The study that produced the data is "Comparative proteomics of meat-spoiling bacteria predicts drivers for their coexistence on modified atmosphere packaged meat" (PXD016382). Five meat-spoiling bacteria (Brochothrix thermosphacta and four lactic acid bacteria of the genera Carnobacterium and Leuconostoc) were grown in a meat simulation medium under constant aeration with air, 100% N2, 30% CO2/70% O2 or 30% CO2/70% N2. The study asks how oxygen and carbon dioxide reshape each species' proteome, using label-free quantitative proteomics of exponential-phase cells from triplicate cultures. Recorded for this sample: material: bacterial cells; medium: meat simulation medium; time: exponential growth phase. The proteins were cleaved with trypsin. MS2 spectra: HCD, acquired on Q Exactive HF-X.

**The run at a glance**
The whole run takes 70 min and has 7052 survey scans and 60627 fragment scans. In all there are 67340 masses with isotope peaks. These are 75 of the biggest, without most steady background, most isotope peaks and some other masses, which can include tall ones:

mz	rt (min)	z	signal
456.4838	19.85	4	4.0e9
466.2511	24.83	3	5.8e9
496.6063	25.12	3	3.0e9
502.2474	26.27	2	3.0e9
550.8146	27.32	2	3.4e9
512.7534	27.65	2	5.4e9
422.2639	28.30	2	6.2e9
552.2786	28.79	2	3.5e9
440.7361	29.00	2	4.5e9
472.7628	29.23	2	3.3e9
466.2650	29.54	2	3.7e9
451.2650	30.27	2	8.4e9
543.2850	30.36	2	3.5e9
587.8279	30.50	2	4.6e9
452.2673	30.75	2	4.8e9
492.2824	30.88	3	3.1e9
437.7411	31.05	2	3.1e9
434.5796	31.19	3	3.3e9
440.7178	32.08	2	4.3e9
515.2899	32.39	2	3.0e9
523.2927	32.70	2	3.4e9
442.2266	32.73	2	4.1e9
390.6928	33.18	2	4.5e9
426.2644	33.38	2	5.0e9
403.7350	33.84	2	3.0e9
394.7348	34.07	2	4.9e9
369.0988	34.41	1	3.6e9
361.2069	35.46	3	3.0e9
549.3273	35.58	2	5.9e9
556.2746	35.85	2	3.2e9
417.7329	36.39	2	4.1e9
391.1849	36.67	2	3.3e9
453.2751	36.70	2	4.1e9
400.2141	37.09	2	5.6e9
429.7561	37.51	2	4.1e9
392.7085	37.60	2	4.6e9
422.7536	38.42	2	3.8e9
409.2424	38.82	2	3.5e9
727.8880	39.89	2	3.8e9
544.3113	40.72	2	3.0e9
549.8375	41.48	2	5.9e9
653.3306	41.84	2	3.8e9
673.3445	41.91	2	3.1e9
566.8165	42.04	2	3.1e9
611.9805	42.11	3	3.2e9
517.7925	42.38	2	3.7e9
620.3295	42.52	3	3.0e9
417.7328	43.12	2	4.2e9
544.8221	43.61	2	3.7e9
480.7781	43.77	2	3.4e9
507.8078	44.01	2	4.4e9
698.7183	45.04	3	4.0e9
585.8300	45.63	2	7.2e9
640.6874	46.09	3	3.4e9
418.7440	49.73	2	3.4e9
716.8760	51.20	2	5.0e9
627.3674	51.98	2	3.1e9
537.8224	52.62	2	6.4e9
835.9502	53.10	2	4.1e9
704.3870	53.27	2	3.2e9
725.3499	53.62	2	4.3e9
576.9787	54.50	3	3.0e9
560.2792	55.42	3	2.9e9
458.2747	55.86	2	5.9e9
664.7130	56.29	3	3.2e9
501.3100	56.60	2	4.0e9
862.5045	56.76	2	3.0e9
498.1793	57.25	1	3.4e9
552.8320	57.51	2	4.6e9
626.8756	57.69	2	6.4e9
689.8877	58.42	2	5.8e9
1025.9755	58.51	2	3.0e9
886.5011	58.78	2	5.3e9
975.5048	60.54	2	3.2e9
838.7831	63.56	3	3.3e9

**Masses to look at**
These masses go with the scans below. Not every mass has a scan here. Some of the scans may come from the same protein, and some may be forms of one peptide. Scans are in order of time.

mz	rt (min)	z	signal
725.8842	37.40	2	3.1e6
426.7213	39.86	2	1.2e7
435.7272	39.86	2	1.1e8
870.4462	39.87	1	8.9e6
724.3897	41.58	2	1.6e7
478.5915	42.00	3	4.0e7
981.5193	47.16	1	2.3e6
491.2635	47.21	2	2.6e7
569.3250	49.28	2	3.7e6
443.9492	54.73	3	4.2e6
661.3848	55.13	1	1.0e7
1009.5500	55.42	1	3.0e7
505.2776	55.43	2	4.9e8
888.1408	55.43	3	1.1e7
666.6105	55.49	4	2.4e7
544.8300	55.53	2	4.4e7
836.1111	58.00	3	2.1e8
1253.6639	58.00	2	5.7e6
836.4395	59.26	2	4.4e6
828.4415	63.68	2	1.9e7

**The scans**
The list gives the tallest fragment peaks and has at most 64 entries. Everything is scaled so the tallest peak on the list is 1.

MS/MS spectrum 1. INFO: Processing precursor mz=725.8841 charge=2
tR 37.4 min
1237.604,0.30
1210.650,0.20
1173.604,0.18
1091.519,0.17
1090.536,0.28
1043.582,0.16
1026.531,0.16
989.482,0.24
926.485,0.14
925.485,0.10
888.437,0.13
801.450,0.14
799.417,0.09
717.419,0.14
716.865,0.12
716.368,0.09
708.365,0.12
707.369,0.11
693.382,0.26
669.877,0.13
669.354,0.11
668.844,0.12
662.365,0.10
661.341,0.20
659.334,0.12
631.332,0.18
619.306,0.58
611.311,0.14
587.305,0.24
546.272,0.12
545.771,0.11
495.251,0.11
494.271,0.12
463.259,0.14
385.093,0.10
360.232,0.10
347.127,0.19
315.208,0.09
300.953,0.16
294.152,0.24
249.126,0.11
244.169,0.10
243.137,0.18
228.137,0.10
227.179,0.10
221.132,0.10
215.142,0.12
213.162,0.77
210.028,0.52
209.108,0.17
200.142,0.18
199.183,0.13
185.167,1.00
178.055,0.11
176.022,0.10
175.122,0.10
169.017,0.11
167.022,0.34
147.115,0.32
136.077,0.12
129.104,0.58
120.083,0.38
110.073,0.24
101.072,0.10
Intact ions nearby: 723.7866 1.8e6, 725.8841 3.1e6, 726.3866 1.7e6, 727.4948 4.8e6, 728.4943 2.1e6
ID: LVFTTEQHSIM(ox)K at M+1
Estimated confidence: almost certain, 99%
Not ruled out: -
Source protein: MFS transporter (KIJ07_04690, A0ABS7V2V4)
Labelled peaks: 185.167 a2, 213.162 b2, 129.104 y1-H2O, 619.306 y10^2, 120.083 imm(F), 147.115 y1, 1237.604 y10, 1090.536 y9, 693.382 parent-CH4SO^2, 110.073 imm(H), 294.152 y2, 989.482 y8, 587.305 y10-CH4SO^2, 1173.604 y10-CH4SO, 631.332 y5, 1026.531 y9-CH4SO, 926.485 y8-CH4SO+i, 888.437 y7, 546.272 y9^2+i, 716.865 parent-NH3^2, 494.271 y4, 668.844 y11^2, 545.771 y9^2, 249.126 internal FT, 495.251 y8^2, 925.485 y8-CH4SO, 221.132 internal FT-CO, 101.072 imm(Q), 360.232 b3

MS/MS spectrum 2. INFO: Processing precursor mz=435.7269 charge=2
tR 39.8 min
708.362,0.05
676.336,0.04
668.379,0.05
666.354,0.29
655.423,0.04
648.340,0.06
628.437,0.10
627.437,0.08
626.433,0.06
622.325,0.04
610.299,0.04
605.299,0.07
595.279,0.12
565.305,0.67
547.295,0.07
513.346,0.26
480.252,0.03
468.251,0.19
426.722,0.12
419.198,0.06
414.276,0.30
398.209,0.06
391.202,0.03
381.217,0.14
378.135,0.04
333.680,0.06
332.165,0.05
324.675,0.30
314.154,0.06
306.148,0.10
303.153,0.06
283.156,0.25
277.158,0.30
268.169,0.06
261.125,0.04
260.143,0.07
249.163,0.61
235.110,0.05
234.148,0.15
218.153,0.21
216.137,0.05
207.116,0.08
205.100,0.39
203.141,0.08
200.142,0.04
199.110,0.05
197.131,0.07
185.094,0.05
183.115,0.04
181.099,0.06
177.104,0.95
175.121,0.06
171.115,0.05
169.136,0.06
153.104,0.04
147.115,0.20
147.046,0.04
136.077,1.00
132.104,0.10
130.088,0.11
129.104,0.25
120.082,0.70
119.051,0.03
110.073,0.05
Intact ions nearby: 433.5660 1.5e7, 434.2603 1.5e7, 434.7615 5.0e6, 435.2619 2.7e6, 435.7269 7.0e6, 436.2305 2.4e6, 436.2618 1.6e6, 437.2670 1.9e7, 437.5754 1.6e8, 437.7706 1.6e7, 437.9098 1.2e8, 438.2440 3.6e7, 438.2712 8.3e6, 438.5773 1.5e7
ID: GFTPSFSK
Estimated confidence: almost certain, 99%
Not ruled out: -
Source protein: MFS transporter (KIJ07_04690, A0ABS7V2V4)
Labelled peaks: 177.104 a2, 120.082 imm(F), 565.305 y5, 205.100 b2, 324.675 y6-H2O^2, 666.354 y6, 129.104 y1-H2O, 283.156 y5^2, 147.115 y1, 468.251 y4, 234.148 y2, 381.217 y3, 426.722 parent-H2O^2, 130.088 y1-NH3, 306.148 b3, 207.116 internal SF-CO, 547.295 y5-H2O, 398.209 y7-H2O^2, 181.099 internal TP-H2O, 314.154 internal PSF-H2O, 419.198 internal PSFS, 648.340 y6-H2O, 333.680 y6^2, 199.110 internal TP, 185.094 internal PS, 332.165 internal PSF, 216.137 y2-H2O, 171.115 internal TP-CO, 235.110 internal SF

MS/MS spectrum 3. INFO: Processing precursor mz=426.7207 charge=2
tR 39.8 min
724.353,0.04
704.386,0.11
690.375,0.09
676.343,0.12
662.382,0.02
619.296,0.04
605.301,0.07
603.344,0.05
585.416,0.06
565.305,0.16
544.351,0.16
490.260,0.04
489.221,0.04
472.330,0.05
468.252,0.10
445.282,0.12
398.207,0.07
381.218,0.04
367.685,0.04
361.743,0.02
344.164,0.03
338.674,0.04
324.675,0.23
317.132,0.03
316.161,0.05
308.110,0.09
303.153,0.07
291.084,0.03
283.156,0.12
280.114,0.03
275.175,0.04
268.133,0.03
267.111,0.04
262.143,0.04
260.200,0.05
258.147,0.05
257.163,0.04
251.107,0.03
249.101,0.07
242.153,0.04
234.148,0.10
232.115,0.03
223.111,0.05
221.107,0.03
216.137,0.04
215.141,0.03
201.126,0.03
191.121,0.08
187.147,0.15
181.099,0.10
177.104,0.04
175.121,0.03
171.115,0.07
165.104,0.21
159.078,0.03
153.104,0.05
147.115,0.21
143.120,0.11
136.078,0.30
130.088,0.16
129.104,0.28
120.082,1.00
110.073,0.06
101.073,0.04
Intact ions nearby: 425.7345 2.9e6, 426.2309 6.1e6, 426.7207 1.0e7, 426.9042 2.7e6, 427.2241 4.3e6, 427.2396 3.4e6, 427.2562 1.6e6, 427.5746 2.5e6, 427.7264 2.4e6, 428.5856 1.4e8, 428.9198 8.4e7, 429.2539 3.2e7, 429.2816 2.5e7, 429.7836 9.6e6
Relative to scan 2, the neutral mass is about 18.01 Da lighter. Recurring here: scan 2's y1, y2, y3, y4, y5 and y5^2. Shifted by that mass, divided by the ion's charge: that scan's y6^2 to 324.675.
ID: GFT(-h2o)PSFSK
Estimated confidence: highly likely, 90%
Not ruled out: -
Source protein: MFS transporter (KIJ07_04690, A0ABS7V2V4)
Labelled peaks: 120.082 imm(F), 129.104 y1-H2O, 324.675 y6^2, 147.115 y1, 130.088 y1-NH3, 565.305 y5, 283.156 y5^2, 181.099 internal T(-h2o)P, 468.252 y4, 234.148 y2, 398.207 y7^2, 153.104 internal T(-h2o)P-CO, 316.161 y6-NH3^2, 381.218 y3, 216.137 y2-H2O, 619.296 b6, 177.104 a2, 268.133 internal T(-h2o)PS

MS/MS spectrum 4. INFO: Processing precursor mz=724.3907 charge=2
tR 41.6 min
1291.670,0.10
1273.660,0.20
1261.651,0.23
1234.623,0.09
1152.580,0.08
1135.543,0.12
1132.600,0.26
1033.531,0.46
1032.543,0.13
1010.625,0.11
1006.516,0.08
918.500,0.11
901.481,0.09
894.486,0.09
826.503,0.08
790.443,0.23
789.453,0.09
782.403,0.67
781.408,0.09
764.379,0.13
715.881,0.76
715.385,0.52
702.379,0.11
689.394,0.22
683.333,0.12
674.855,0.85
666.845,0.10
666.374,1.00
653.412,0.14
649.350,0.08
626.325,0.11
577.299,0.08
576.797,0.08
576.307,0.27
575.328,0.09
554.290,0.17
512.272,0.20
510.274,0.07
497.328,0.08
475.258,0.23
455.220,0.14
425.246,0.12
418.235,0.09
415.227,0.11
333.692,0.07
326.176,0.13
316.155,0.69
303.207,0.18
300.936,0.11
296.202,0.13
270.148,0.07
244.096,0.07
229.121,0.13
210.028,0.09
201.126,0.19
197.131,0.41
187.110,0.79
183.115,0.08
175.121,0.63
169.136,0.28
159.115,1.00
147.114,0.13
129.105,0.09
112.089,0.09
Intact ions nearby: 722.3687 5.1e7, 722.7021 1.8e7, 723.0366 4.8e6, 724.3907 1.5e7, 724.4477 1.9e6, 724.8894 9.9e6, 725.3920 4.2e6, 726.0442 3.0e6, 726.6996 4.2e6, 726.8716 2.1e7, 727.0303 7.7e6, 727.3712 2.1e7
ID: VPVEEIDSTFRR
Estimated confidence: almost certain, 99%
Not ruled out: -
Source protein: MFS transporter (KIJ07_04690, A0ABS7V2V4)
Labelled peaks: 666.374 y5, 674.855 y11^2, 715.881 parent-NH3^2, 782.403 b7, 175.121 y1, 715.385 parent-H2O^2, 197.131 b2, 169.136 a2, 512.272 y8^2, 1273.660 b11, 201.126 internal VE-CO, 554.290 b5, 455.220 internal PVEE, 326.176 internal PVE, 296.202 b3, 229.121 internal VE, 1135.543 y9-NH3, 683.333 internal PVEEID, 425.246 b4, 626.325 y10^2, 894.486 y7, 112.089 imm(R-NH3), 1234.623 y10-NH3, 781.408 y6, 649.350 y5-NH3, 577.299 y9^2+i, 1006.516 y8-NH3, 576.797 y9^2, 1152.580 y9
Probably co-isolated: SVEVDQTLTGNGVK (2+), giving 147.114 y1, 187.110 b2, 303.207 y3, 316.155 b3, 415.227 b4, 789.453 y8, 1032.543 y10

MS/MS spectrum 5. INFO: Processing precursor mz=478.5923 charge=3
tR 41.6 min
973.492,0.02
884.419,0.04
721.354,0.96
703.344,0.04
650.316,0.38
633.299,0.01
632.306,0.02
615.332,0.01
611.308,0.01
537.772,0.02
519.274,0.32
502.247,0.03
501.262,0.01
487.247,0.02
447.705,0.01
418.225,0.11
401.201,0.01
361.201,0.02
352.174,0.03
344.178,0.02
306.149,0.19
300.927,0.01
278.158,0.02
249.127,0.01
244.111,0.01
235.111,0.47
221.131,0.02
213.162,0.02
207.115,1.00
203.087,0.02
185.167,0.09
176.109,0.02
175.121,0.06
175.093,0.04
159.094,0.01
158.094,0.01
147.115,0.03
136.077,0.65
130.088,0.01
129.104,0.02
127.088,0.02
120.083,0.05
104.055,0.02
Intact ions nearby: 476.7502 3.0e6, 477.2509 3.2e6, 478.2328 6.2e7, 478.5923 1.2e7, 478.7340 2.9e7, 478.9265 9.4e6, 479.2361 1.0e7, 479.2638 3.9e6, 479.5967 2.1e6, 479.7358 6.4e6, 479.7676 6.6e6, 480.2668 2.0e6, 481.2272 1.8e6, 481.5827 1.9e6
ID: LVFTTEQHSIMK
Estimated confidence: highly likely, 90%
Not ruled out: -
Source protein: MFS transporter (KIJ07_04690, A0ABS7V2V4)
Labelled peaks: 185.167 a2, 120.083 imm(F), 147.115 y1, 973.492 y8, 213.162 b2, 104.055 imm(M), 537.772 y9^2, 129.104 y1-H2O, 487.247 y8^2, 278.158 y2, 130.088 y1-NH3, 611.308 y10^2, 615.332 y5
Probably co-isolated: AYAMTGWR (2+), giving 175.121 y1, 235.111 b2, 306.149 b3, 361.201 y2, 418.225 y3, 519.274 y4, 650.316 y5, 721.354 y6, 884.419 y7

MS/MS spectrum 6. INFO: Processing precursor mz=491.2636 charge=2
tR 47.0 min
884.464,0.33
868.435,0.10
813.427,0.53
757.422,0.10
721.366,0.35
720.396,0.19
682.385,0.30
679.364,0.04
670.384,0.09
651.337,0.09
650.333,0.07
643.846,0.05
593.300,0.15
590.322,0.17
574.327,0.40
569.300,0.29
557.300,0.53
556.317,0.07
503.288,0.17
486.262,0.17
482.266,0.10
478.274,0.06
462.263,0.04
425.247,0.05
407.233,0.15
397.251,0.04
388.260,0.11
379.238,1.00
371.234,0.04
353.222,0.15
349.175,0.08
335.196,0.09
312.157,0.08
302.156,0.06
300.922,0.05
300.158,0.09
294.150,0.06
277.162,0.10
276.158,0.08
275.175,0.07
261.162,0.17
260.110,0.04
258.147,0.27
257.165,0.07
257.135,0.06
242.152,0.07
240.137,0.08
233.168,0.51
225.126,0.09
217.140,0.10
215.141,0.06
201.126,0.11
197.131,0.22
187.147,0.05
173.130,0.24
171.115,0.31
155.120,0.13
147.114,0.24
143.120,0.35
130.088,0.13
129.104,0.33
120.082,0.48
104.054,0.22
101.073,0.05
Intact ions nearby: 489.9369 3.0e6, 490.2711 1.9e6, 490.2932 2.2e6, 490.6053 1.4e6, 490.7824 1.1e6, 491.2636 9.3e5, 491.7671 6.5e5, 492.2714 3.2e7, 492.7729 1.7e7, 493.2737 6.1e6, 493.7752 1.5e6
ID: LFMGALSDK
Estimated confidence: almost certain, 99%
Not ruled out: -
Source protein: MFS transporter (KIJ07_04690, A0ABS7V2V4)
Labelled peaks: 233.168 a2, 120.082 imm(F), 721.366 y7, 129.104 y1-H2O, 258.147 y5-H2O^2, 147.114 y1, 104.054 imm(M), 261.162 b2, 590.322 y6, 130.088 y1-NH3, 868.435 y8, 482.266 parent-H2O^2, 349.175 y3, 242.152 internal GAL, 462.263 y4, 260.110 internal MGA

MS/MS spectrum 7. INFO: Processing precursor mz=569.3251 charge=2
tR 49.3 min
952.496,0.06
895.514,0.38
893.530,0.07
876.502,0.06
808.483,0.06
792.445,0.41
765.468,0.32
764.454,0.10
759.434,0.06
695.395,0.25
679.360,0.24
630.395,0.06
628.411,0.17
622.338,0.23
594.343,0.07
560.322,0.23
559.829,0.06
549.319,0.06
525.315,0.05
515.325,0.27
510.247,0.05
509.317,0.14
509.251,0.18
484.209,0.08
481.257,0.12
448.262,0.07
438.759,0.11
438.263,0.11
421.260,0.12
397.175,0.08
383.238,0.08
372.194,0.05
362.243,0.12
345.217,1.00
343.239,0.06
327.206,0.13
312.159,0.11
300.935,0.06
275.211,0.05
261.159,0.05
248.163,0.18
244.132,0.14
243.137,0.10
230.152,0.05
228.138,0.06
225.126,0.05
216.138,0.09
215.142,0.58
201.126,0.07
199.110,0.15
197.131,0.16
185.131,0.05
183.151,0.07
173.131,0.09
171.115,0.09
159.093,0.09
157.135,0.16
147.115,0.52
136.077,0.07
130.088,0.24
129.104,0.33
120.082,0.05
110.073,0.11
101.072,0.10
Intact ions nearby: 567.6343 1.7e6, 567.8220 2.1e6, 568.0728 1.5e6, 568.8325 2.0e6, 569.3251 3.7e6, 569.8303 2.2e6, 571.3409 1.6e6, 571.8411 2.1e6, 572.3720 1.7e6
ID: EISLWFSKK
Estimated confidence: almost certain, 99%
Not ruled out: -
Source protein: MFS transporter (KIJ07_04690, A0ABS7V2V4)
Labelled peaks: 345.217 y3-NH3, 215.142 a2, 147.115 y1, 895.514 y7, 129.104 y1-H2O, 695.395 y5, 130.088 y1-NH3, 560.322 parent-H2O^2, 509.317 y4, 362.243 y3, 312.159 b3-H2O, 243.137 b2, 159.093 imm(W), 216.138 internal SK, 173.131 internal IS-CO, 201.126 internal IS, 448.262 y7^2, 808.483 y6, 120.082 imm(F), 225.126 b2-H2O, 275.211 y2

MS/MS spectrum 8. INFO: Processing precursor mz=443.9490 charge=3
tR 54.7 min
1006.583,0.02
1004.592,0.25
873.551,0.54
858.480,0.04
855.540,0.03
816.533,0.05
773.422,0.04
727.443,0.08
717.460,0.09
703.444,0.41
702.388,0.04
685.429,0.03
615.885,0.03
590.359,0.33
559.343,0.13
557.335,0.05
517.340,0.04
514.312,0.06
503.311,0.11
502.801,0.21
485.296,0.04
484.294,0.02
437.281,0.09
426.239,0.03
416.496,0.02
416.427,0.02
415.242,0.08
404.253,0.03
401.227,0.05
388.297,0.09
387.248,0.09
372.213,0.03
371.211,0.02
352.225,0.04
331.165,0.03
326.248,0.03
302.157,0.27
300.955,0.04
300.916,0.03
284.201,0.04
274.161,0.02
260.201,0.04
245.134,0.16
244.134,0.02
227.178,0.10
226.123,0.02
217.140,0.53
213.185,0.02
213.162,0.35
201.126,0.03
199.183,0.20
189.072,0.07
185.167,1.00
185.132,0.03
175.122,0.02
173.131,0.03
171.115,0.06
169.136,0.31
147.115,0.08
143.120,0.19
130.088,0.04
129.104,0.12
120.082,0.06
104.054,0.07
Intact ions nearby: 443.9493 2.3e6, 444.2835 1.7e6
ID: VIIMGILSDKLK
Estimated confidence: almost certain, 99%
Not ruled out: -
Source protein: MFS transporter (KIJ07_04690, A0ABS7V2V4)
Labelled peaks: 185.167 a2, 873.551 y8, 217.140 internal IM-CO, 703.444 y6, 213.162 b2, 590.359 y5, 302.157 internal IMG, 1004.592 y9, 502.801 y9^2, 199.183 internal II-CO, 143.120 internal GI-CO, 245.134 internal IM, 559.343 y10^2, 129.104 y1-H2O, 227.178 internal II, 388.297 y3, 437.281 y8^2, 415.242 internal IIMG, 147.115 y1, 104.054 imm(M), 189.072 internal MG, 171.115 internal GI, 514.312 b5, 816.533 y7, 260.201 y2, 352.225 y6^2, 130.088 y1-NH3, 284.201 internal GIL, 173.131 internal LS-CO, 201.126 internal LS, 326.248 b3, 855.540 y8-H2O, 615.885 y11^2, 685.429 y6-H2O, 331.165 internal SDK, 244.134 internal DK

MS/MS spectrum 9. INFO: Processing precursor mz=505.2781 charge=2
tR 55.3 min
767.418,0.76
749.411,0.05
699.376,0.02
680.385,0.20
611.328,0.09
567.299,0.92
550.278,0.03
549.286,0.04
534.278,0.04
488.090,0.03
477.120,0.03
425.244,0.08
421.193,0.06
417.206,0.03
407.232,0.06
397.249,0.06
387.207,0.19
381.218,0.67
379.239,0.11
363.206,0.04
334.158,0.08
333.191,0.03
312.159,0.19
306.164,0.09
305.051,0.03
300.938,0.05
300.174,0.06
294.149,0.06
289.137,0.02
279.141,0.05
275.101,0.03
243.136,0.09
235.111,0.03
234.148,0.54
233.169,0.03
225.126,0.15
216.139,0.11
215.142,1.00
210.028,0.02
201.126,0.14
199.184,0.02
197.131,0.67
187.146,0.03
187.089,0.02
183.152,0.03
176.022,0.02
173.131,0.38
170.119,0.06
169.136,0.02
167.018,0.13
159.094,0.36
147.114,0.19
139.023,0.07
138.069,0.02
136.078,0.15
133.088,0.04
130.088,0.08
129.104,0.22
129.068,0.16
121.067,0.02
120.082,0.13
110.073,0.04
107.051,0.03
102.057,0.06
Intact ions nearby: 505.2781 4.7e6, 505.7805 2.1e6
Against scan 7, the neutral mass is about 128.09 Da lighter. Shared peaks include that scan's b2 and y1. Shifted by that mass: scan 7's y3 to 234.148 (y2 here), y4 to 381.218 (y3 here), y5 to 567.299 (y4 here), y6 to 680.385 (y5 here), y7 to 767.418 (y6 here).
ID: EISLWFSK
Estimated confidence: almost certain, 99%
Not ruled out: -
Source protein: MFS transporter (KIJ07_04690, A0ABS7V2V4)
Labelled peaks: 215.142 a2, 567.299 y4, 767.418 y6, 381.218 y3, 234.148 y2, 173.131 internal IS-CO, 159.094 imm(W), 129.104 y1-H2O, 680.385 y5, 387.207 internal SLW, 147.114 y1, 312.159 b3-H2O, 225.126 b2-H2O, 201.126 internal IS, 120.082 imm(F), 216.139 y2-H2O, 306.164 internal WF-CO, 611.328 b5-H2O, 243.136 b2, 130.088 y1-NH3, 334.158 internal WF, 425.244 b4-H2O, 421.193 internal WFS, 300.174 internal LW, 102.057 a1, 749.411 y6-H2O, 534.278 internal SLWF, 549.286 y4-H2O, 363.206 y3-H2O, 235.111 internal FS, 550.278 y4-NH3

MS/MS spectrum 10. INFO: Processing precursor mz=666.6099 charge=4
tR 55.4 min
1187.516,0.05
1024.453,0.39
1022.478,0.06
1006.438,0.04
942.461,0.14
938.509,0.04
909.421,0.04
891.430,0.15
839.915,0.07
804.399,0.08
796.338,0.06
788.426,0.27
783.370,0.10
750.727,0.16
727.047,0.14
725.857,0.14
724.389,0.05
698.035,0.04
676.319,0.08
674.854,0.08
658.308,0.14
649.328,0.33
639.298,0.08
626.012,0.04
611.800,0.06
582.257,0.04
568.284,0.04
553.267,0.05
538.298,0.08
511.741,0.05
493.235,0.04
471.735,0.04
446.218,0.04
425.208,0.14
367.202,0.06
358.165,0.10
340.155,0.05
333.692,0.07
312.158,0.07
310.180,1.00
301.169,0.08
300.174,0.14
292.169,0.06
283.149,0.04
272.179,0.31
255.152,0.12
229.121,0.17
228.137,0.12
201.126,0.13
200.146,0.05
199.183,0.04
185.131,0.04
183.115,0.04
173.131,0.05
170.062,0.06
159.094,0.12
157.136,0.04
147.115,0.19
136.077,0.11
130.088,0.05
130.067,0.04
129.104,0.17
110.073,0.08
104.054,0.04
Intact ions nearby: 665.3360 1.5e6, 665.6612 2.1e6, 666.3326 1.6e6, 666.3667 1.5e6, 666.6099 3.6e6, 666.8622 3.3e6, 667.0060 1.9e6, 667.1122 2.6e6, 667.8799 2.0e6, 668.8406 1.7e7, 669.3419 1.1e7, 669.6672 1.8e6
ID: WLLASTN(deam)SNVKVPVEEIDSTFRR at M+1
Estimated confidence: more likely than not, 75%
Not ruled out: WLLASTNSNVKVPVEEIDSTFRR at M+2, less likely, 5%; WLLASTNSN(deam)VKVPVEEIDSTFRR at M+1, less likely, 5%
Source protein: MFS transporter (KIJ07_04690, A0ABS7V2V4)
Labelled peaks, taking the likeliest candidate: 272.179 a2, 750.727 y20^3, 300.174 b2, 727.047 y19^3, 159.094 imm(W), 358.165 internal VEE, 674.854 y11^2, 333.692 y5^2, 340.155 internal VEE-H2O, 724.389 y12^2, 698.035 y18^3, 938.509 y16^2, 626.012 y16^3, 568.284 y9-NH3^2

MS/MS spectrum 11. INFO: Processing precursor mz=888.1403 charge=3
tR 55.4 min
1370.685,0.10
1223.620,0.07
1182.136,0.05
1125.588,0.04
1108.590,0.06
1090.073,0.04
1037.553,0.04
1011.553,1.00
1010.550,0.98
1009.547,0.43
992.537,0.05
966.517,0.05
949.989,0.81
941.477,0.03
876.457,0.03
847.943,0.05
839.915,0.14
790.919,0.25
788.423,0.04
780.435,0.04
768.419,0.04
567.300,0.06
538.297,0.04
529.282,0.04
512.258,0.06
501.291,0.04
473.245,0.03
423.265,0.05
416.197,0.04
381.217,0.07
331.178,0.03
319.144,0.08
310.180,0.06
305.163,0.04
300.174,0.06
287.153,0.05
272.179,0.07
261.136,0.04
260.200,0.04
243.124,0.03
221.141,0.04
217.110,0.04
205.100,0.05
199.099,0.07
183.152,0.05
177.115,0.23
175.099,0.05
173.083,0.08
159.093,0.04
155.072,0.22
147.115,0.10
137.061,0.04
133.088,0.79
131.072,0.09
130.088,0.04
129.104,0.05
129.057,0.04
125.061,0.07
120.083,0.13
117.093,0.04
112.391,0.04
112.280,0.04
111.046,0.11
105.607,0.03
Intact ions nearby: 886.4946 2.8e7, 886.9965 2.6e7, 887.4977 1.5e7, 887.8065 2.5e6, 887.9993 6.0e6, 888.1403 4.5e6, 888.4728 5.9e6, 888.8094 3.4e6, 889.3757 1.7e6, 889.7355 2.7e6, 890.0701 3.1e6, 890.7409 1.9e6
ID: WLLASTNSN(deam)VKVPVEEIDSTFRR
Estimated confidence: less likely, 20%
Not ruled out: WLLASTN(deam)SNVKVPVEEIDSTFRR, less likely, 10%
Source protein: MFS transporter (KIJ07_04690, A0ABS7V2V4), if the peptide is right
Labelled peaks, taking the likeliest candidate: 120.083 imm(F), 272.179 a2, 300.174 b2, 512.258 y8^2, 1182.136 y21^2, 159.093 imm(W), 788.423 y13^2, 1090.073 y19^2, 1037.553 y18-H2O^2, 1125.588 y20^2, 768.419 b7-H2O, 876.457 y7-H2O

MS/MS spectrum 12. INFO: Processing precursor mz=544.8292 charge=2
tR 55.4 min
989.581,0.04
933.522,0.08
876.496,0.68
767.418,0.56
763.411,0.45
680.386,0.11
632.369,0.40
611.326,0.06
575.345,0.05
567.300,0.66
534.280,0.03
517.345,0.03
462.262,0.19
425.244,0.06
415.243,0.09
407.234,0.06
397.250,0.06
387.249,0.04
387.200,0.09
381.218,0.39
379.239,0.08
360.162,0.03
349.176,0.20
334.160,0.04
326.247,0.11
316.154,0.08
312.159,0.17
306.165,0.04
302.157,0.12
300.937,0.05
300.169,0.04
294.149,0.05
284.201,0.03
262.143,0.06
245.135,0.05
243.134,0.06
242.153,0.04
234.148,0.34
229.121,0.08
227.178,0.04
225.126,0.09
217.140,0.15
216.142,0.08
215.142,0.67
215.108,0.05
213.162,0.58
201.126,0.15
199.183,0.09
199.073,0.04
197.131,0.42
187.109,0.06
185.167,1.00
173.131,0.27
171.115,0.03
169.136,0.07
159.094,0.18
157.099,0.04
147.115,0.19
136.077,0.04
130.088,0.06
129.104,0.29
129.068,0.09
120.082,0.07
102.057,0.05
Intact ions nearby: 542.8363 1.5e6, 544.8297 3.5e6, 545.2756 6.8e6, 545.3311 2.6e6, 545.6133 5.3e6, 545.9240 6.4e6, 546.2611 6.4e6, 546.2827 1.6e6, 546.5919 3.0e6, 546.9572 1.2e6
Compared with scan 8, this peptide measures about 241.18 Da lighter. The peaks in common include scan 8's b2, b3 and y1. Moved by the same mass: scan 8's y5 to 349.176 (y3 here), y6 to 462.262 (y4 here), y7 to 575.345 (y5 here), y8 to 632.369 (y6 here), y9 to 763.411 (y7 here).
ID: VIIMGILSDK
Estimated confidence: almost certain, 99%
Not ruled out: -
Source protein: MFS transporter (KIJ07_04690, A0ABS7V2V4)
Labelled peaks: 185.167 a2, 876.496 y8, 213.162 b2, 763.411 y7, 632.369 y6, 129.104 y1-H2O, 349.176 y3, 462.262 y4, 147.115 y1, 302.157 internal IMG, 326.247 b3, 415.243 internal IIMG, 316.154 internal LSD, 130.088 y1-NH3, 262.143 y2, 575.345 y5, 989.581 y9, 284.201 internal GIL

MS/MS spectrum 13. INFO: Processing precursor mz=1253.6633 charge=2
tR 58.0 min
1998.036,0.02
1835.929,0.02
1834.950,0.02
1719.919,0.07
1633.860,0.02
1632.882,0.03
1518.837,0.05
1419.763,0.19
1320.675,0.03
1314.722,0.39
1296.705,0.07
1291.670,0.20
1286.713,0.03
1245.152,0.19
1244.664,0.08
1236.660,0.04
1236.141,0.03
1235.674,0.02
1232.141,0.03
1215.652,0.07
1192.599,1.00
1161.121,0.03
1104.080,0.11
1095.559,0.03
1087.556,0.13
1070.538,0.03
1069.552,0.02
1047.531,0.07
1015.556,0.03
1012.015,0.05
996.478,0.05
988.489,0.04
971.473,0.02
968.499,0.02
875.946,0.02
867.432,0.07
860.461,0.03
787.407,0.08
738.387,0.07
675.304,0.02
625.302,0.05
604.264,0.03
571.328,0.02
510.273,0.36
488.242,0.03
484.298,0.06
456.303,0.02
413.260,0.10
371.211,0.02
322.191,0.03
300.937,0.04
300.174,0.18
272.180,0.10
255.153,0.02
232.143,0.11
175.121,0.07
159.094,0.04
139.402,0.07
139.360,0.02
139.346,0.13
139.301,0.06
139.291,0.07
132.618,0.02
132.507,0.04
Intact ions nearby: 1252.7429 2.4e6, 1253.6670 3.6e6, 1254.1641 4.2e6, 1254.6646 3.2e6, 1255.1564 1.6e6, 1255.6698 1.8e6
ID: WLLASTN(deam)SNVKVPVEEIDSTFR
Estimated confidence: almost certain, 99%
Not ruled out: -
Source protein: MFS transporter (KIJ07_04690, A0ABS7V2V4)
Labelled peaks: 1192.599 y10, 1314.722 b12, 510.273 y4, 1291.670 y11, 1419.763 y12, 1245.152 parent-NH3^2, 300.174 b2, 1087.556 b10, 1104.080 y20^2, 413.260 b3, 272.180 a2, 1244.664 parent-H2O^2, 787.407 b7, 1719.919 y15, 867.432 y7, 1215.652 b11, 1047.531 y19^2, 175.121 y1, 738.387 y6, 1296.705 b12-H2O, 484.298 b4, 1012.015 y18^2, 625.302 y5, 996.478 y8, 1518.837 y13, 988.489 b9, 159.094 imm(W), 860.461 y15^2, 1070.538 b10-NH3, 1632.882 y14, 1095.559 y20-NH3^2, 322.191 y2, 968.499 y17^2, 1069.552 b10-H2O, 571.328 b5, 456.303 a4, 1834.950 y16

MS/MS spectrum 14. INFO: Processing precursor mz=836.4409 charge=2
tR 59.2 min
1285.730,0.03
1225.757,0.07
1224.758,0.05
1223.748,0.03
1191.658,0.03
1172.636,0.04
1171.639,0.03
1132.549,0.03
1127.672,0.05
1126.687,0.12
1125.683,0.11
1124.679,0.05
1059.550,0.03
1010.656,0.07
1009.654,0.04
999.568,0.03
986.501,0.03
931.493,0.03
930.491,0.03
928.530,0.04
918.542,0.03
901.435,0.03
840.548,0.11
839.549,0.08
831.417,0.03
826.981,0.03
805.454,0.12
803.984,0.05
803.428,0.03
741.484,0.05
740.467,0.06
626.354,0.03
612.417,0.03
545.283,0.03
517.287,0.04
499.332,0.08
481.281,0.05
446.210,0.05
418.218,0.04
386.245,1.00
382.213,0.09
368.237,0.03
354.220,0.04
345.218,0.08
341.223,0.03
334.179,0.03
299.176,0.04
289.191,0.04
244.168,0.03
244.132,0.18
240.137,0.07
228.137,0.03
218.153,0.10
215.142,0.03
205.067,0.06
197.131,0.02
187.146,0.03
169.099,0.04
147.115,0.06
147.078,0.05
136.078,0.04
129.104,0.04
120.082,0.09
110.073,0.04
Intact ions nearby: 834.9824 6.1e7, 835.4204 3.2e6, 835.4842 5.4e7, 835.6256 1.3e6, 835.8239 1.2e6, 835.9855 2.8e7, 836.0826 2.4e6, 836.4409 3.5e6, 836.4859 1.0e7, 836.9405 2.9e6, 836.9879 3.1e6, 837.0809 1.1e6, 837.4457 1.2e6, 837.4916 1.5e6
ID: YGIM(ox)SWIPSYLPTK
Estimated confidence: highly likely, 90%
Not ruled out: -
Source protein: MFS transporter (KIJ07_04690, A0ABS7V2V4)
Labelled peaks: 805.454 y7, 345.218 y3, 147.115 y1, 136.078 imm(Y), 129.104 y1-H2O, 918.542 y8, 1191.658 y10, 334.179 b3
Probably co-isolated: AGLGM(ox)VDGIVQLIPAAK (2+), giving 218.153 y2, 289.191 y3, 299.176 b4, 386.245 y4, 446.210 b5, 499.332 y5, 545.283 b6, 612.417 y6, 839.549 y8, 1009.654 y10, 1124.679 y11, 1223.748 y12

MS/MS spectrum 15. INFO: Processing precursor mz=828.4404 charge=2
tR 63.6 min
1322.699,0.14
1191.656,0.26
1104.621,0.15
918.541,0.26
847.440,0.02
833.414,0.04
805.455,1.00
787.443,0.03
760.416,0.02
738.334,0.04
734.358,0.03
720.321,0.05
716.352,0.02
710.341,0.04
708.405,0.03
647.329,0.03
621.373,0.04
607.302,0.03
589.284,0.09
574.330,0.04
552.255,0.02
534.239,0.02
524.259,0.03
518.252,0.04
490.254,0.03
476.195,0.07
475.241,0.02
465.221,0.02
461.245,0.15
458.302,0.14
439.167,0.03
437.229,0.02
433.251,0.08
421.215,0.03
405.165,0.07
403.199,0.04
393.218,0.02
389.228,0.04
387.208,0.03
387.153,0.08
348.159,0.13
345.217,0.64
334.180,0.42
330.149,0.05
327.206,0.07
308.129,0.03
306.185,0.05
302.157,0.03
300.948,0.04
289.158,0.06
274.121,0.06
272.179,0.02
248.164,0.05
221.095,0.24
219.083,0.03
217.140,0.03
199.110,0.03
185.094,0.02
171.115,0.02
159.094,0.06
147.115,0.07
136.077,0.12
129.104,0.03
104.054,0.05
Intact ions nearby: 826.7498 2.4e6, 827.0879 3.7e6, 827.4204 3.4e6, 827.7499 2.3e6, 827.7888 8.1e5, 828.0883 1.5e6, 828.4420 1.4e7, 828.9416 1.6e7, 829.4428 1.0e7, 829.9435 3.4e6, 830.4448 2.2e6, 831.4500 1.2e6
Against scan 14, this peptide measures about 16.00 Da lighter. Shared peaks include scan 14's b3, y1, y3, y7, y8 and y10.
ID: YGIMSWIPSYLPTK
Estimated confidence: almost certain, 99%
Not ruled out: -
Source protein: MFS transporter (KIJ07_04690, A0ABS7V2V4)
Labelled peaks: 805.455 y7, 345.217 y3, 334.180 b3, 918.541 y8, 1191.656 y10, 221.095 b2, 461.245 internal IPSY, 1104.621 y9, 1322.699 y11, 458.302 y4, 348.159 internal PSY, 136.077 imm(Y), 387.153 internal MSW-H2O, 405.165 internal MSW, 147.115 y1, 327.206 y3-H2O, 159.094 imm(W), 274.121 internal SW, 104.054 imm(M), 306.185 a3, 720.321 b6-H2O, 248.164 y2, 330.149 internal PSY-H2O, 738.334 b6, 710.341 a6, 833.414 b7-H2O, 518.252 internal IMSW, 621.373 y5, 524.259 a5, 708.405 y6, 787.443 y7-H2O, 219.083 internal MS, 129.104 y1-H2O, 199.110 internal PT, 302.157 internal GIM, 387.208 internal SWI, 437.229 a4, 465.221 b4, 171.115 internal GI, 534.239 b5-H2O, 552.255 b5, 185.094 internal PS

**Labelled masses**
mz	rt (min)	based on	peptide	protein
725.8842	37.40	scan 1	LVFTTEQHSIM(ox)K at M+1	MFS transporter (A0ABS7V2V4)
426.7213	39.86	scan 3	GFT(-h2o)PSFSK	MFS transporter (A0ABS7V2V4)
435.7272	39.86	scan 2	GFTPSFSK	MFS transporter (A0ABS7V2V4)
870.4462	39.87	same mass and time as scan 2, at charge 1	GFTPSFSK	MFS transporter (A0ABS7V2V4)
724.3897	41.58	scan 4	VPVEEIDSTFRR	MFS transporter (A0ABS7V2V4)
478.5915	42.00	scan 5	LVFTTEQHSIMK	MFS transporter (A0ABS7V2V4)
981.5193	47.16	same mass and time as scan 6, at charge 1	LFMGALSDK	MFS transporter (A0ABS7V2V4)
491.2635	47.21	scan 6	LFMGALSDK	MFS transporter (A0ABS7V2V4)
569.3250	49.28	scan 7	EISLWFSKK	MFS transporter (A0ABS7V2V4)
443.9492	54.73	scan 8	VIIMGILSDKLK	MFS transporter (A0ABS7V2V4)
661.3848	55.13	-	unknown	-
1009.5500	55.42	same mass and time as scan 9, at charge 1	EISLWFSK	MFS transporter (A0ABS7V2V4)
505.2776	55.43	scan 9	EISLWFSK	MFS transporter (A0ABS7V2V4)
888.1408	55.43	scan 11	WLLASTNSN(deam)VKVPVEEIDSTFRR (only a guess)	MFS transporter (A0ABS7V2V4), if the peptide is right
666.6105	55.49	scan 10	WLLASTN(deam)SNVKVPVEEIDSTFRR at M+1 (uncertain)	MFS transporter (A0ABS7V2V4)
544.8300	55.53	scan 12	VIIMGILSDK	MFS transporter (A0ABS7V2V4)
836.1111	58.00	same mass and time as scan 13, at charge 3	WLLASTN(deam)SNVKVPVEEIDSTFR	MFS transporter (A0ABS7V2V4)
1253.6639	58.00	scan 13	WLLASTN(deam)SNVKVPVEEIDSTFR	MFS transporter (A0ABS7V2V4)
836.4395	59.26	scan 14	YGIM(ox)SWIPSYLPTK	MFS transporter (A0ABS7V2V4)
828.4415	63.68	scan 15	YGIMSWIPSYLPTK	MFS transporter (A0ABS7V2V4)

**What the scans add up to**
- Scans 1, 2, 3, 4, 5, 6, 7, 8, 9, 10, 12, 13, 14 and 15: 11 peptides of MFS transporter (KIJ07_04690, A0ABS7V2V4). These scans cover residues 4-26, 47-58, 83-91, 142-150, 273-294 and 308-319 of its 453 residues. Scan 11 may belong here too.